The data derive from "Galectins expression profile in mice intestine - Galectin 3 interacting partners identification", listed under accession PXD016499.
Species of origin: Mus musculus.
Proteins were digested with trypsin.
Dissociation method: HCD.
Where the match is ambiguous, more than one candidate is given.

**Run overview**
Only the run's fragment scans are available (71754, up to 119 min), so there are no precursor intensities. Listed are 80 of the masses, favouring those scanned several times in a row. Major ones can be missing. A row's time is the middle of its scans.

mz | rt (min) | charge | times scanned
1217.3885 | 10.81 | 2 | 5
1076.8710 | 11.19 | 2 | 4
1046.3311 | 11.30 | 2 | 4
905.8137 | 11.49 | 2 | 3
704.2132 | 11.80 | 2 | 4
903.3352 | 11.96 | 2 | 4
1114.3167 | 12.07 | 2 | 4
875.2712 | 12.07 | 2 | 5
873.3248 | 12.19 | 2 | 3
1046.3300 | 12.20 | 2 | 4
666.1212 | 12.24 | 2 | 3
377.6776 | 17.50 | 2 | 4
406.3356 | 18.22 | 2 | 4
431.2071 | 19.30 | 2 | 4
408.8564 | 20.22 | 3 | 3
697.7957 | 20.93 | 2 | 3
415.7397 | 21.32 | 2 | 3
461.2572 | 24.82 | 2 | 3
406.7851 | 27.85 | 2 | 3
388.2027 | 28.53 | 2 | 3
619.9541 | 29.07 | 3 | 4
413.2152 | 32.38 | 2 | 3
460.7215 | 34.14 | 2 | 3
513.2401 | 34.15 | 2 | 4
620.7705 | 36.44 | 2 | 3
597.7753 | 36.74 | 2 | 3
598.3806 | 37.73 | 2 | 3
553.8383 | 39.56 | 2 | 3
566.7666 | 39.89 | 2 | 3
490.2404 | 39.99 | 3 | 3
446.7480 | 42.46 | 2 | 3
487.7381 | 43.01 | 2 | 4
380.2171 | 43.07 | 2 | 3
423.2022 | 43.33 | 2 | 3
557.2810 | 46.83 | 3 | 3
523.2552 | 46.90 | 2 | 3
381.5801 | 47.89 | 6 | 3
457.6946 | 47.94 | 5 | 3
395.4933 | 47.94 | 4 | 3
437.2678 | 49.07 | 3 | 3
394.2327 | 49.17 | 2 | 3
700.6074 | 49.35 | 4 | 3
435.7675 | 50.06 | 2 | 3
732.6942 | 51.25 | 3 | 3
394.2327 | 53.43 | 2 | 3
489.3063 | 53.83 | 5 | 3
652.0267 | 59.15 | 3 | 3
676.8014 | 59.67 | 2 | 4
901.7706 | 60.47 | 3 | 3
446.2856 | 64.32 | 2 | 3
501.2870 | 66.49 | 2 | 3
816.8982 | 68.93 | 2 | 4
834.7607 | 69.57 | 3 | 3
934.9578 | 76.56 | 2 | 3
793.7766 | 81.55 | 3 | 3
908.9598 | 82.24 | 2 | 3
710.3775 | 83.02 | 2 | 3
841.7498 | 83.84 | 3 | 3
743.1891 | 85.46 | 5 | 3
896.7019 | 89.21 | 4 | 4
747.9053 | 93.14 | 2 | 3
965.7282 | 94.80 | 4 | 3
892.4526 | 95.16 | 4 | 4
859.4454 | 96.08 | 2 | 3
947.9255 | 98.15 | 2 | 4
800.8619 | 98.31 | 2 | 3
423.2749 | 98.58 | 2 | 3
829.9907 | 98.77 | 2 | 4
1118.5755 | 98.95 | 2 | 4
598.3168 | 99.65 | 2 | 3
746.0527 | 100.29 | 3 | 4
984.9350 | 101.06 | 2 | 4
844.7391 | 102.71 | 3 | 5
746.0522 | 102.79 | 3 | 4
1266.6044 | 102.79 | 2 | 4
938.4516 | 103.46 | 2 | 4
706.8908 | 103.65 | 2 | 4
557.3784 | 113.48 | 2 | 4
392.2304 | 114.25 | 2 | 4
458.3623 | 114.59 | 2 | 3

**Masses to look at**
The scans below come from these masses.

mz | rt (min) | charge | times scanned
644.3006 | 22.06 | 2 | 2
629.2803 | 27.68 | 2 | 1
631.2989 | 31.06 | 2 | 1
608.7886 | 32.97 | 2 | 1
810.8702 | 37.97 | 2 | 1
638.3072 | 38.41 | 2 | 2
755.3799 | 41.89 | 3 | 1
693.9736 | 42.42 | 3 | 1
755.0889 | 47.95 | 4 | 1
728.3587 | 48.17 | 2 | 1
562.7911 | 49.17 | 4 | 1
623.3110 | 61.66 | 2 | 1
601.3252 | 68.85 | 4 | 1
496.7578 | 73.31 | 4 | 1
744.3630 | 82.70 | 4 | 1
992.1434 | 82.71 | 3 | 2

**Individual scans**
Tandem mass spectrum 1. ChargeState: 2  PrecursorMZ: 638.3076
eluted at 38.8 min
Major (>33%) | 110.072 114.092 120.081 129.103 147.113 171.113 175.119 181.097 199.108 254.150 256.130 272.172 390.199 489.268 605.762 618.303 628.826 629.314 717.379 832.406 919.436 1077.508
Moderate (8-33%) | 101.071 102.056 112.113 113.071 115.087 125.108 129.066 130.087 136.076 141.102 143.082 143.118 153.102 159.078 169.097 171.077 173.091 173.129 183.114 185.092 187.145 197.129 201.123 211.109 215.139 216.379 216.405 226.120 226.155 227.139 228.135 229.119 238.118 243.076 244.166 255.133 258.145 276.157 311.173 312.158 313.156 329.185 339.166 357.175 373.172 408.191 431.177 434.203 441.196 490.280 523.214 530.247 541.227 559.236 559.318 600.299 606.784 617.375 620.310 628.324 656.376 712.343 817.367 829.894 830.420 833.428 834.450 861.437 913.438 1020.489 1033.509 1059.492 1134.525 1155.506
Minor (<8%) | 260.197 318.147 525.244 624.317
Top hit: [+42.0106]-VGGTSDVEVNEK (confidence 0.90)
Peak labels:
147.113	y1
276.157	y2
390.199	y3
489.268	y4
717.379	y6
832.406	y7
919.436	y8
1020.489	y9
1077.508	y10
1134.525	y11
199.108	b2
256.130	b3
357.175	b4
559.236	b6
129.103	y1-H2O
130.087	y1-NH3
258.145	y2-H2O
373.172	y3-NH3
600.299	y5-H2O
408.191	y7-NH3 2+
1059.492	y10-H2O
530.247	y10-H2O 2+
181.097	b2-H2O
238.118	b3-H2O
339.166	b4-H2O
541.227	b6-H2O
114.092	a1
171.113	a2
228.135	a3
329.185	a4
159.078	int(GT)
201.123	int(VE-CO)
211.109	int(VE-H2O)
229.119	int(VE)
431.177	int(SDVE)
102.056	imm E

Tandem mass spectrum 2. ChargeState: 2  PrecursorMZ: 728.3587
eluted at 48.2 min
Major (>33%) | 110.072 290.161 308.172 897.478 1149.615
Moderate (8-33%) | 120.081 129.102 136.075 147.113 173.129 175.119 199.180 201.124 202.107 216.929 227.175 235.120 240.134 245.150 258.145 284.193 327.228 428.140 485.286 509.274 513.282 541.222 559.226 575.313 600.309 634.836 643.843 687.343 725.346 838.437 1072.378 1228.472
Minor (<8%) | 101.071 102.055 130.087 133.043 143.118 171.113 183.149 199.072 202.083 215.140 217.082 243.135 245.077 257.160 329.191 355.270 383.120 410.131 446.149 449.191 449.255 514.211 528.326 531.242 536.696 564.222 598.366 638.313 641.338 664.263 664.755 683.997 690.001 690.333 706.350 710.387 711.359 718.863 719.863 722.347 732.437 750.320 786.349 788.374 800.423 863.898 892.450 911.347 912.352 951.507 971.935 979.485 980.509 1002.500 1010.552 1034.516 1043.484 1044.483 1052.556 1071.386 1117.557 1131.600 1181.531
Top hit: EDSNLPLSSPSPGR (confidence 0.99)
Peak labels:
175.119	y1
329.191	y3
513.282	y5
600.309	y6
687.343	y7
800.423	y8
897.478	y9
1010.552	y10
245.077	b2
446.149	b4
559.226	b5
428.140	b4-H2O
541.222	b5-H2O
102.055	a1
217.082	a2
531.242	a5

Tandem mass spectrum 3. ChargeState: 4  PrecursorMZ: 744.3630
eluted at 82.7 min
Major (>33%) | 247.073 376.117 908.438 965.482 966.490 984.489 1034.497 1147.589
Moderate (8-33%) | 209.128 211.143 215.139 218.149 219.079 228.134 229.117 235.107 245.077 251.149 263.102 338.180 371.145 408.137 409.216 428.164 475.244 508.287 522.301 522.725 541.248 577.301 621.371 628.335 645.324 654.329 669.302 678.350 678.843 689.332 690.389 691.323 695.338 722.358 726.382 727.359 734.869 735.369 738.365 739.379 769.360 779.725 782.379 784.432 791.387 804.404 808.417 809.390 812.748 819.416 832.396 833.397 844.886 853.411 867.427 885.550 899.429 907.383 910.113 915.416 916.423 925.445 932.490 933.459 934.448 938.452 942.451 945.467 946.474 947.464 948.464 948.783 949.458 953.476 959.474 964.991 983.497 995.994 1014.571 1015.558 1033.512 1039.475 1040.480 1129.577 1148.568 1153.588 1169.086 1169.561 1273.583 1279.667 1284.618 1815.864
Top hit: MDEYVASLHLPTFDAHLTELTDEQAK (confidence 0.90)
Peak labels:
218.149	y2
475.244	y4
691.323	y6
804.404	y7
933.459	y8
1034.497	y9
1147.589	y10
1284.618	y11
678.350	y12 2+
809.390	y14 2+
1815.864	y16
908.438	y16 2+
964.991	y17 2+
1033.512	y18 2+
689.332	y18 3+
1169.086	y21 2+
779.725	y21 3+
812.748	y22 3+
910.113	y24 3+
948.464	y25 3+
247.073	b2
376.117	b3
916.423	y8-NH3
1129.577	y10-H2O
899.429	y16-H2O 2+
219.079	a2
338.180	int(SLH)
408.137	int(DEY)
409.216	int(ASLH)

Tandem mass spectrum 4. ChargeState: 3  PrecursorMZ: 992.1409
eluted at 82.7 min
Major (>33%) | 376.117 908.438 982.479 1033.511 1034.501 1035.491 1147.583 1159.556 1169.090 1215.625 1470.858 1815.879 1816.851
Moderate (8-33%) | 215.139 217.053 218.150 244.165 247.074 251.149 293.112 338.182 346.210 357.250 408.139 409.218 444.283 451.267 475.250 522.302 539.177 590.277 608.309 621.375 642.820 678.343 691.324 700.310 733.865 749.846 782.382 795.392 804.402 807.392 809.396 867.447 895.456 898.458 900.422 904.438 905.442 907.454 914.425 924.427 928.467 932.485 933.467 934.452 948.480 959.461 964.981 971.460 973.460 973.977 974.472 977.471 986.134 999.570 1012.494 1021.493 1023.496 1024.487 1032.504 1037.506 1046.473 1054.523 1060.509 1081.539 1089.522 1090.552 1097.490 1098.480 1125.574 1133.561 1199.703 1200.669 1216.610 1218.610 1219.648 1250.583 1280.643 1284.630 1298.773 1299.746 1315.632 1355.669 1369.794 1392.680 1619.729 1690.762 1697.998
Same neutral mass as scan 3, in a different charge state and at about the same time. Shared peaks include that scan's y11, y12 2+, y14 2+, y16, y16 2+, y17 2+, y18 2+ and y21 2+.
Top hit: MDEYVASLHLPTFDAHLTELTDEQAK (confidence 0.99)
Peak labels:
218.150	y2
346.210	y3
475.250	y4
590.277	y5
691.324	y6
804.402	y7
933.467	y8
1034.501	y9
1147.583	y10
1284.630	y11
642.820	y11 2+
1355.669	y12
678.343	y12 2+
809.396	y14 2+
1815.879	y16
908.438	y16 2+
964.981	y17 2+
1033.511	y18 2+
1133.561	y20 2+
1169.090	y21 2+
1218.610	y22 2+
247.074	b2
376.117	b3
539.177	b4
1046.473	b9
1159.556	b10
1619.729	b14
1690.762	b15
914.425	b16 2+
1021.493	b18 2+
1250.583	b22 2+
1081.539	y19-NH3 2+
1012.494	b18-H2O 2+
986.134	p-H2O 3+
215.139	int(LT)
251.149	int(LH)
293.112	int(EY)
338.182	int(SLH)
408.139	int(DEY)
409.218	int(ASLH)
451.267	int(SLHL)

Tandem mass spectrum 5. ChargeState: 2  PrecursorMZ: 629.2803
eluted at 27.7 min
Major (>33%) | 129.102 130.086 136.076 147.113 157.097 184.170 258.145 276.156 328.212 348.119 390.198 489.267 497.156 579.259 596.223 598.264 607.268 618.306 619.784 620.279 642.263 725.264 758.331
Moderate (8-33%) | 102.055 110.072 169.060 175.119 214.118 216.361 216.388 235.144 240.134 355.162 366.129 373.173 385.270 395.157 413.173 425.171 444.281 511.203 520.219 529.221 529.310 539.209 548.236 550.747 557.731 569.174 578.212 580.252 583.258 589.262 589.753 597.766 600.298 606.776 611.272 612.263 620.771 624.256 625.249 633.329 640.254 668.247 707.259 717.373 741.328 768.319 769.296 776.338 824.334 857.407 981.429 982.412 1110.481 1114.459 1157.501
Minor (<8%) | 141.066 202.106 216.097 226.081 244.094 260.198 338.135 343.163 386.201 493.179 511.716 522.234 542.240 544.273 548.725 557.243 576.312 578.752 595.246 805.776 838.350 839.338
Against scan 1, this peptide measures about 18.05 Da lighter. Shared peaks include scan 1's y1, y2, y3, y4 and y6.
Top hit: VGGTSDVEVNEK with an aluminium ion in place of three protons (+23.958 Da) (unlocalised) (confidence 0.90)
Peak labels:
147.113	y1
276.156	y2
390.198	y3
489.267	y4
618.306	y5
717.373	y6
157.097	b2
214.118	b3
640.254	b7
769.296	b8
982.412	b10
130.086	y1-NH3
258.145	y2-H2O
373.173	y3-NH3
600.298	y5-H2O
838.350	y7-H2O
839.338	y7-NH3
129.102	a2
620.279	p-H2O 2+
620.771	p-NH3 2+
216.097	int(GGT)
343.163	int(EVN)
102.055	imm E

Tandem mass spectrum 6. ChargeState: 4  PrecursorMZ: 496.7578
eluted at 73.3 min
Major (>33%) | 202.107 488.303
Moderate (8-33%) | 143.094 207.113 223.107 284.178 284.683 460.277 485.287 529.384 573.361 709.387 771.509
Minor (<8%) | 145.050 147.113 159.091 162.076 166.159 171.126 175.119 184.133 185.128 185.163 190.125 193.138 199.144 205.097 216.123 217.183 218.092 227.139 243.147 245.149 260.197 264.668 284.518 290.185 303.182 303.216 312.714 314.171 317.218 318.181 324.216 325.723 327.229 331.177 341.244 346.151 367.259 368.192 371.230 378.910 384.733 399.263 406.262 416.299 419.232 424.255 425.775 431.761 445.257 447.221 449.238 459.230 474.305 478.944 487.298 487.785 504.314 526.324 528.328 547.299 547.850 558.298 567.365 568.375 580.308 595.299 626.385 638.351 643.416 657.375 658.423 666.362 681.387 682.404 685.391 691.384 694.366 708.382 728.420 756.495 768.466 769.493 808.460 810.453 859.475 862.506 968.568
Top hit: RYVQFMGGWFAHPIFK (confidence 0.90)
Peak labels:
147.113	y1
504.314	y4
859.475	y7
368.192	y9 3+
580.308	y10 2+
419.232	b3
547.299	b4
694.366	b5
487.298	y4-NH3
159.091	imm W

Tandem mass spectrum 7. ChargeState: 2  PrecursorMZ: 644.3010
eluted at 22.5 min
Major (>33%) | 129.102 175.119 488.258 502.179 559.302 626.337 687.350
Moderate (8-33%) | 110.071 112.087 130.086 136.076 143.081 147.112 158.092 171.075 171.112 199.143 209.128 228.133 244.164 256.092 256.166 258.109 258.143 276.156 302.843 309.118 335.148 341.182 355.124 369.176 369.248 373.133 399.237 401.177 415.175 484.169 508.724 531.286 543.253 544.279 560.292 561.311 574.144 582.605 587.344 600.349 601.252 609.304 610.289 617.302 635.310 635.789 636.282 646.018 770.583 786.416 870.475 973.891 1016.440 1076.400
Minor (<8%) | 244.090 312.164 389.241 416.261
Top hit: [+26.0157]-SGSDEVQAGQQR (confidence 0.85)
Peak labels:
175.119	y1
488.258	y4
559.302	y5
687.350	y6
786.416	y7
171.075	b2
258.109	b3
373.133	b4
502.179	b5
601.252	b6
158.092	y1-NH3
355.124	b4-H2O
484.169	b5-H2O
143.081	a2
635.789	p-NH3 2+
112.087	imm R-NH3

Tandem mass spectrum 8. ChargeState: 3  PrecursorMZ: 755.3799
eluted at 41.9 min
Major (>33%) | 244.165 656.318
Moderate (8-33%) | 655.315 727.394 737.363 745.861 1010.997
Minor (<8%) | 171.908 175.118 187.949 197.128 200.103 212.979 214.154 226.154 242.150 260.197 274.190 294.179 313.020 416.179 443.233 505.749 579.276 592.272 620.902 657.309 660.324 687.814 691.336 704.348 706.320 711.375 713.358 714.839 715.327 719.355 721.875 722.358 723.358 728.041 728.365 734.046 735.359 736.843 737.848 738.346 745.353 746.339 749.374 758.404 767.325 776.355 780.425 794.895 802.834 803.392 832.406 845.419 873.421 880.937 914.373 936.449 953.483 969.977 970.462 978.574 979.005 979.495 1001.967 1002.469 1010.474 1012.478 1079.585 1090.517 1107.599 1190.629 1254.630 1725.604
Top hit: QLVARPDVVEM[+15.9949]HDVTAQDPK (confidence 0.99)
Peak labels:
244.165	y2
758.404	y7
873.421	y8
1010.474	y9
505.749	y9 2+
579.276	y10 2+
242.150	b2
780.425	b7
978.574	b9
1107.599	b10
1254.630	b11
803.392	b14 2+
953.483	b17 2+
1010.997	b18 2+
226.154	y2-H2O
745.353	b13-NH3 2+
794.895	b14-NH3 2+
845.419	b15-NH3 2+
880.937	b16-NH3 2+
1001.967	b18-H2O 2+
1002.469	b18-NH3 2+
214.154	a2
734.046	p-CH4SO 3+
749.374	p-H2O 3+
416.179	int(TAQD)

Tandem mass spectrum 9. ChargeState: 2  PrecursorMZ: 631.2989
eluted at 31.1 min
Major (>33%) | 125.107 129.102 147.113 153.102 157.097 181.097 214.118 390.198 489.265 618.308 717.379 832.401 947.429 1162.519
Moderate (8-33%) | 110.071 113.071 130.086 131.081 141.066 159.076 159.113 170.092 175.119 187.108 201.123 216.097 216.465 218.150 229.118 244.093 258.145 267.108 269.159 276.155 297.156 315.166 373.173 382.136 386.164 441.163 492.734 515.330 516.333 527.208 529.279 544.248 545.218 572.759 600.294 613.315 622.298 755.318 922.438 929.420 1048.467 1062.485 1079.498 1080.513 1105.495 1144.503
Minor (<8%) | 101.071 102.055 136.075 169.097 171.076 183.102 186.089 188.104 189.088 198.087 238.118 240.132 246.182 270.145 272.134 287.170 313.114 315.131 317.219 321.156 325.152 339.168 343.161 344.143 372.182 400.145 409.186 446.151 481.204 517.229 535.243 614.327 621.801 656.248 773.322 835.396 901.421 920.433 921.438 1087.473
Compared with scan 5, the neutral mass is about 4.04 Da heavier. Shared peaks include that scan's b2, b3, y1, y2, y3, y4, y5 and y6. Shifted by that mass: scan 5's b8 to 773.322.
Top hit: VGGTS[+27.9949]DVEVNEK (confidence 0.90)
Peak labels:
147.113	y1
276.155	y2
390.198	y3
489.265	y4
618.308	y5
717.379	y6
832.401	y7
947.429	y8
1048.467	y9
1105.495	y10
1162.519	y11
157.097	b2
214.118	b3
315.166	b4
545.218	b6
773.322	b8
130.086	y1-NH3
258.145	y2-H2O
372.182	y3-H2O
373.173	y3-NH3
600.294	y5-H2O
929.420	y8-H2O
544.248	y10-H2O 2+
1144.503	y11-H2O
572.759	y11-H2O 2+
297.156	b4-H2O
527.208	b6-H2O
755.318	b8-H2O
129.102	a2
287.170	a4
622.298	p-H2O 2+
131.081	int(GT-CO)
141.066	int(GT-H2O)
159.076	int(GT)
198.087	int(GGT-H2O)
201.123	int(VE-CO)
216.097	int(GGT)
229.118	int(VE)
244.093	int(NE)
325.152	int(EVN-H2O)
343.161	int(EVN)
344.143	int(DVE)
102.055	imm E

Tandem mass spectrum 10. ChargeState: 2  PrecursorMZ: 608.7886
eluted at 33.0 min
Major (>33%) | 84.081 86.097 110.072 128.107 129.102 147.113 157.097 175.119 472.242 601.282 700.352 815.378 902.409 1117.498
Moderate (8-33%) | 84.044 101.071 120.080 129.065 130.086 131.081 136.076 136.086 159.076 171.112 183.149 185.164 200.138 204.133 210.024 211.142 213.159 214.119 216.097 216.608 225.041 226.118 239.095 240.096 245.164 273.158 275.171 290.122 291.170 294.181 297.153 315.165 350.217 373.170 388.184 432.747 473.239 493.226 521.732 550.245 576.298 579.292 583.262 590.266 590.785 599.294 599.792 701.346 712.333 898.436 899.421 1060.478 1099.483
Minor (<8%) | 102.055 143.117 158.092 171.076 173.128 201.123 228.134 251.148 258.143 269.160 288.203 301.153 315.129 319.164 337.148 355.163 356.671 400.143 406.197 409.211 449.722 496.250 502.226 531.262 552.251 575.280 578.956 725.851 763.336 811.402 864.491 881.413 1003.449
Against scan 5, the neutral mass is about 40.98 Da lighter. Shared peaks include scan 5's b2, b3 and y1.
Top hit: VGGTSDVEVN[-17.0265]EK (confidence 0.75)
Peak labels:
147.113	y1
373.170	y3
472.242	y4
601.282	y5
700.352	y6
815.378	y7
902.409	y8
1003.449	y9
1060.478	y10
1117.498	y11
157.097	b2
214.119	b3
315.165	b4
130.086	y1-NH3
258.143	y2-H2O
355.163	y3-H2O
493.226	y9-H2O 2+
521.732	y10-H2O 2+
1099.483	y11-H2O
550.245	y11-H2O 2+
297.153	b4-H2O
129.102	a2
131.081	int(GT-CO)
159.076	int(GT)
216.097	int(GGT)
84.044	imm E-H2O
84.081	imm K-NH3
102.055	imm E

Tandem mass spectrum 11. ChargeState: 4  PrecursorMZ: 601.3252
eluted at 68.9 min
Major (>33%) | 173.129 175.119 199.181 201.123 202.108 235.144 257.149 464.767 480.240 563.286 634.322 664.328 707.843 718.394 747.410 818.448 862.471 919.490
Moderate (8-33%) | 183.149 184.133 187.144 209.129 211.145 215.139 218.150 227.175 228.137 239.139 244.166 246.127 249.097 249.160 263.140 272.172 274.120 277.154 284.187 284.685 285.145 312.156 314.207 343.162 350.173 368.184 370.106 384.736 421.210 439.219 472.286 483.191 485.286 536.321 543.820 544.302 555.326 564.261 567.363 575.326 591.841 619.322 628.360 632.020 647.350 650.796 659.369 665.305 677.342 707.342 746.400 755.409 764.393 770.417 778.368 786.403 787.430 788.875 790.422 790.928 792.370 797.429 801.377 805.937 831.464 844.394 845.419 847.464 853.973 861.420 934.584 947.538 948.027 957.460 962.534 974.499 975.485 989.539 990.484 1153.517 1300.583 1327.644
Top hit: no reliable match

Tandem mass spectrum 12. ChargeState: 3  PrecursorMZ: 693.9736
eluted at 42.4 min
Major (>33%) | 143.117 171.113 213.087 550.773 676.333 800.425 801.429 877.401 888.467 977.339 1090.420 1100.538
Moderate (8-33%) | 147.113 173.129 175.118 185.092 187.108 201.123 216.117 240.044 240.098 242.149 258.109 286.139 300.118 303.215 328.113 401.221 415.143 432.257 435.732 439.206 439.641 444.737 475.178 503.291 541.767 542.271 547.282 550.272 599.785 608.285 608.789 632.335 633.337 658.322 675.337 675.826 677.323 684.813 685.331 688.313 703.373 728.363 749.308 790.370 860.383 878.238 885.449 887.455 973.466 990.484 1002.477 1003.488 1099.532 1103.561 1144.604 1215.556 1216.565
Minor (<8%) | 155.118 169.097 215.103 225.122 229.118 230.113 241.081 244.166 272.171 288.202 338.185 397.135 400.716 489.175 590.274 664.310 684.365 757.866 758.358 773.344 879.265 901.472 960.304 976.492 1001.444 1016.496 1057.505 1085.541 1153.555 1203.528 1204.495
Top hit: C[+57.0215]GQEEHDVLLSNEEDRK, carrying a sodium ion in place of a proton (+21.982 Da) at an undetermined site (confidence 0.90)
Peak labels:
147.113	y1
303.215	y2
547.282	y4
676.333	y5
790.370	y6
877.401	y7
439.206	y7 2+
990.484	y8
1103.561	y9
439.641	b7 2+
977.339	b8
489.175	b8 2+
1090.420	b9
1203.528	b10
401.221	y3-NH3
658.322	y5-H2O
773.344	y6-NH3
860.383	y7-NH3
973.466	y8-NH3
1085.541	y9-H2O
328.113	b3-H2O
960.304	b8-NH3

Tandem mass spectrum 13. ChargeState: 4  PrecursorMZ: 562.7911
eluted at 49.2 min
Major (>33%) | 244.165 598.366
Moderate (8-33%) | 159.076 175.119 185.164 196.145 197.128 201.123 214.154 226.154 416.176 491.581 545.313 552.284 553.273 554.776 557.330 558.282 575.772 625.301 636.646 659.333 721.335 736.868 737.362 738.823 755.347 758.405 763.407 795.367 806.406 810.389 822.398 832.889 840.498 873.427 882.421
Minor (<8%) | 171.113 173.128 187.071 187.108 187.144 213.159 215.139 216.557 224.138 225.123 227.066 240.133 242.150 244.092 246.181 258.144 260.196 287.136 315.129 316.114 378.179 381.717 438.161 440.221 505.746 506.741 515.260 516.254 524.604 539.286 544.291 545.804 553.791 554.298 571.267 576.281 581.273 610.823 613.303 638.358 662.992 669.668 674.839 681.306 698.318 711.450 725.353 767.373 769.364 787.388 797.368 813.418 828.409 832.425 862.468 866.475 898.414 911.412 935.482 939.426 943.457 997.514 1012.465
Against scan 8, this peptide measures about 15.98 Da lighter. Recurring here: that scan's b2, y2, y7, y8 and y9 2+.
Top hit: QLVARPDVVEMHDVTAQDPK (confidence 0.90)
Peak labels:
244.165	y2
558.282	y5
659.333	y6
758.405	y7
873.427	y8
505.746	y9 2+
571.267	y10 2+
636.646	y17 3+
669.668	y18 3+
242.150	b2
226.154	y2-H2O
224.138	b2-H2O
225.123	b2-NH3
763.407	b7-NH3
381.717	b7-H2O 2+
862.468	b8-NH3
610.823	b11-H2O 2+
736.868	b13-H2O 2+
737.362	b13-NH3 2+
214.154	a2
315.129	int(AQD)
416.176	int(TAQD)
440.221	int(ARPD)

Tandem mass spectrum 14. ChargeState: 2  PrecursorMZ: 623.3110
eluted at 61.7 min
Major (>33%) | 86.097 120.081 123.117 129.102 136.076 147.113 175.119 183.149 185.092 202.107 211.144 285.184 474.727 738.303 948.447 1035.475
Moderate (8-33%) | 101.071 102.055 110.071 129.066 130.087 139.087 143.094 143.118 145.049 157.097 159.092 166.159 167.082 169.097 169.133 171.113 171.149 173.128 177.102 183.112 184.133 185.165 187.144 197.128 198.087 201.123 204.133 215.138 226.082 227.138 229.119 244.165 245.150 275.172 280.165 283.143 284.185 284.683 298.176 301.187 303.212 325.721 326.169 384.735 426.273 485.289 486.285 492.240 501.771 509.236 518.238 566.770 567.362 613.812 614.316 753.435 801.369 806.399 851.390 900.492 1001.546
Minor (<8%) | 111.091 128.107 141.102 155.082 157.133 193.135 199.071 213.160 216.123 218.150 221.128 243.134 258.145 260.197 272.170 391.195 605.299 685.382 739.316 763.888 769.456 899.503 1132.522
Top hit: LPSPLDMTSER (confidence 0.99)
Peak labels:
175.119	y1
391.195	y3
492.240	y4
738.303	y6
851.390	y7
948.447	y8
474.727	y8 2+
1035.475	y9
518.238	y9 2+
1132.522	y10
566.770	y10 2+
211.144	b2
298.176	b3
509.236	y9-H2O 2+
193.135	b2-H2O
280.165	b3-H2O
183.149	a2
326.169	int(PLD)
86.097	imm L/I
102.055	imm E

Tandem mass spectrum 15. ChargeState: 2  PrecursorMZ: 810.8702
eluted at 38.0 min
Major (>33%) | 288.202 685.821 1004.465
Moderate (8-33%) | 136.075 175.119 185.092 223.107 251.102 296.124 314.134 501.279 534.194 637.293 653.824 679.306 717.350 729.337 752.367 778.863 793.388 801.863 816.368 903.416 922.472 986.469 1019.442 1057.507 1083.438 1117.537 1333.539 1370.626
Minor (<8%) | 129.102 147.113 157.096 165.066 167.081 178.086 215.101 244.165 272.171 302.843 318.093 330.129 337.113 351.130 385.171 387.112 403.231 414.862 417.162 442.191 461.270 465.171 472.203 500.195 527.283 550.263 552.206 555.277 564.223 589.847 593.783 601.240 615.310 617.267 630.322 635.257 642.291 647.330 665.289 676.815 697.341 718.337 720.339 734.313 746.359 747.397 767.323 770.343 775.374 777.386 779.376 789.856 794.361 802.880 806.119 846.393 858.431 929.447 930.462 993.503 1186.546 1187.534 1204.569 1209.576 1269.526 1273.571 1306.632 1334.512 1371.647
Top hit: YSPSEAGLHEM[+15.9949]DIR (confidence 0.99)
Peak labels:
175.119	y1
288.202	y2
403.231	y3
550.263	y4
679.306	y5
816.368	y6
929.447	y7
986.469	y8
1057.507	y9
1186.546	y10
593.783	y10 2+
1273.571	y11
637.293	y11 2+
1370.626	y12
685.821	y12 2+
729.337	y13 2+
251.102	b2
564.223	b5
635.257	b6
1333.539	b12
615.310	y5-CH4SO
752.367	y6-CH4SO
922.472	y8-CH4SO
993.503	y9-CH4SO
1209.576	y11-CH4SO
1306.632	y12-CH4SO
653.824	y12-CH4SO 2+
676.815	y12-H2O 2+
697.341	y13-CH4SO 2+
720.339	y13-H2O 2+
223.107	a2
801.863	p-H2O 2+
157.096	int(SP-CO)
167.081	int(SP-H2O)
185.092	int(SP)
296.124	int(PSE-H2O)
314.134	int(PSE)
385.171	int(PSEA)
442.191	int(PSEAG)
555.277	int(PSEAGL)
136.075	imm Y

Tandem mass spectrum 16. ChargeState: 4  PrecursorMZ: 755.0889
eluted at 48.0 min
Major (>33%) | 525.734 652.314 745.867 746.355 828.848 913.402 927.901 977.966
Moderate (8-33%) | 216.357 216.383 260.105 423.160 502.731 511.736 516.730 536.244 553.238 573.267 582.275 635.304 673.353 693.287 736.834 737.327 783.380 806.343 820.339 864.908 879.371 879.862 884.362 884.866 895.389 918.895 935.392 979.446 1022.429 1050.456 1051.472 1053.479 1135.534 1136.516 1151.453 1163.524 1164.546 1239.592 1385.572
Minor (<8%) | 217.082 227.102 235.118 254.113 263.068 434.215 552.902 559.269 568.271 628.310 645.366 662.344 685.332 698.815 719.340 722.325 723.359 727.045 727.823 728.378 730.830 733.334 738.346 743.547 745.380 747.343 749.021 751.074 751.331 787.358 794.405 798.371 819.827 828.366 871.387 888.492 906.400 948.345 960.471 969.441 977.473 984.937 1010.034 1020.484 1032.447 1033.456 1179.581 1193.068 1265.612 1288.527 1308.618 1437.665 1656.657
Top hit: [+42.0106]-EGGHIVYDHLPTPSSPHESENEEC[+57.0215]VR (confidence 0.70)
Peak labels:
434.215	y3
806.343	y6
935.392	y7
1022.429	y8
1151.453	y9
1288.527	y10
1385.572	y11
693.287	y11 2+
828.848	y14 2+
552.902	y14 3+
879.371	y15 2+
927.901	y16 2+
423.160	b4
536.244	b5
635.304	b6
798.371	b7
913.402	b8
1050.456	b9
525.734	b9 2+
582.275	b10 2+
1163.524	b21 2+
820.339	y14-NH3 2+
918.895	y16-H2O 2+
895.389	b8-H2O
1032.447	b9-H2O
516.730	b9-H2O 2+
573.267	b10-H2O 2+
217.082	int(ES)
235.118	int(PH)
260.105	int(C[+57.0215]V)
553.238	y14 3+ 13C
1033.456	b9-H2O 13C

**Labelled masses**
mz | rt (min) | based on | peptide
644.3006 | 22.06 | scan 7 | [+26.0157]-SGSDEVQAGQQR
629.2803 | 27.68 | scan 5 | VGGTSDVEVNEK plus an aluminium ion in place of three protons (+23.958 Da), site not determined
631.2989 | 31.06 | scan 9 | VGGTS[+27.9949]DVEVNEK
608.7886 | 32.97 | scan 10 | VGGTSDVEVN[-17.0265]EK (uncertain)
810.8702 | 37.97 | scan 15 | YSPSEAGLHEM[+15.9949]DIR
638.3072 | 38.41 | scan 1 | [+42.0106]-VGGTSDVEVNEK
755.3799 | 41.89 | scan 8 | QLVARPDVVEM[+15.9949]HDVTAQDPK
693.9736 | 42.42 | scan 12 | C[+57.0215]GQEEHDVLLSNEEDRK with a sodium ion in place of a proton (+21.982 Da) (unlocalised)
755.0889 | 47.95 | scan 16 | [+42.0106]-EGGHIVYDHLPTPSSPHESENEEC[+57.0215]VR (uncertain)
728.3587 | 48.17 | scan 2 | EDSNLPLSSPSPGR
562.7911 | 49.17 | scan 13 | QLVARPDVVEMHDVTAQDPK
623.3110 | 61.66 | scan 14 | LPSPLDMTSER
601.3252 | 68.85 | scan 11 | unlabelled
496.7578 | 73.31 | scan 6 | RYVQFMGGWFAHPIFK
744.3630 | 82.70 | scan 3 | MDEYVASLHLPTFDAHLTELTDEQAK
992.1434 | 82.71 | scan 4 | MDEYVASLHLPTFDAHLTELTDEQAK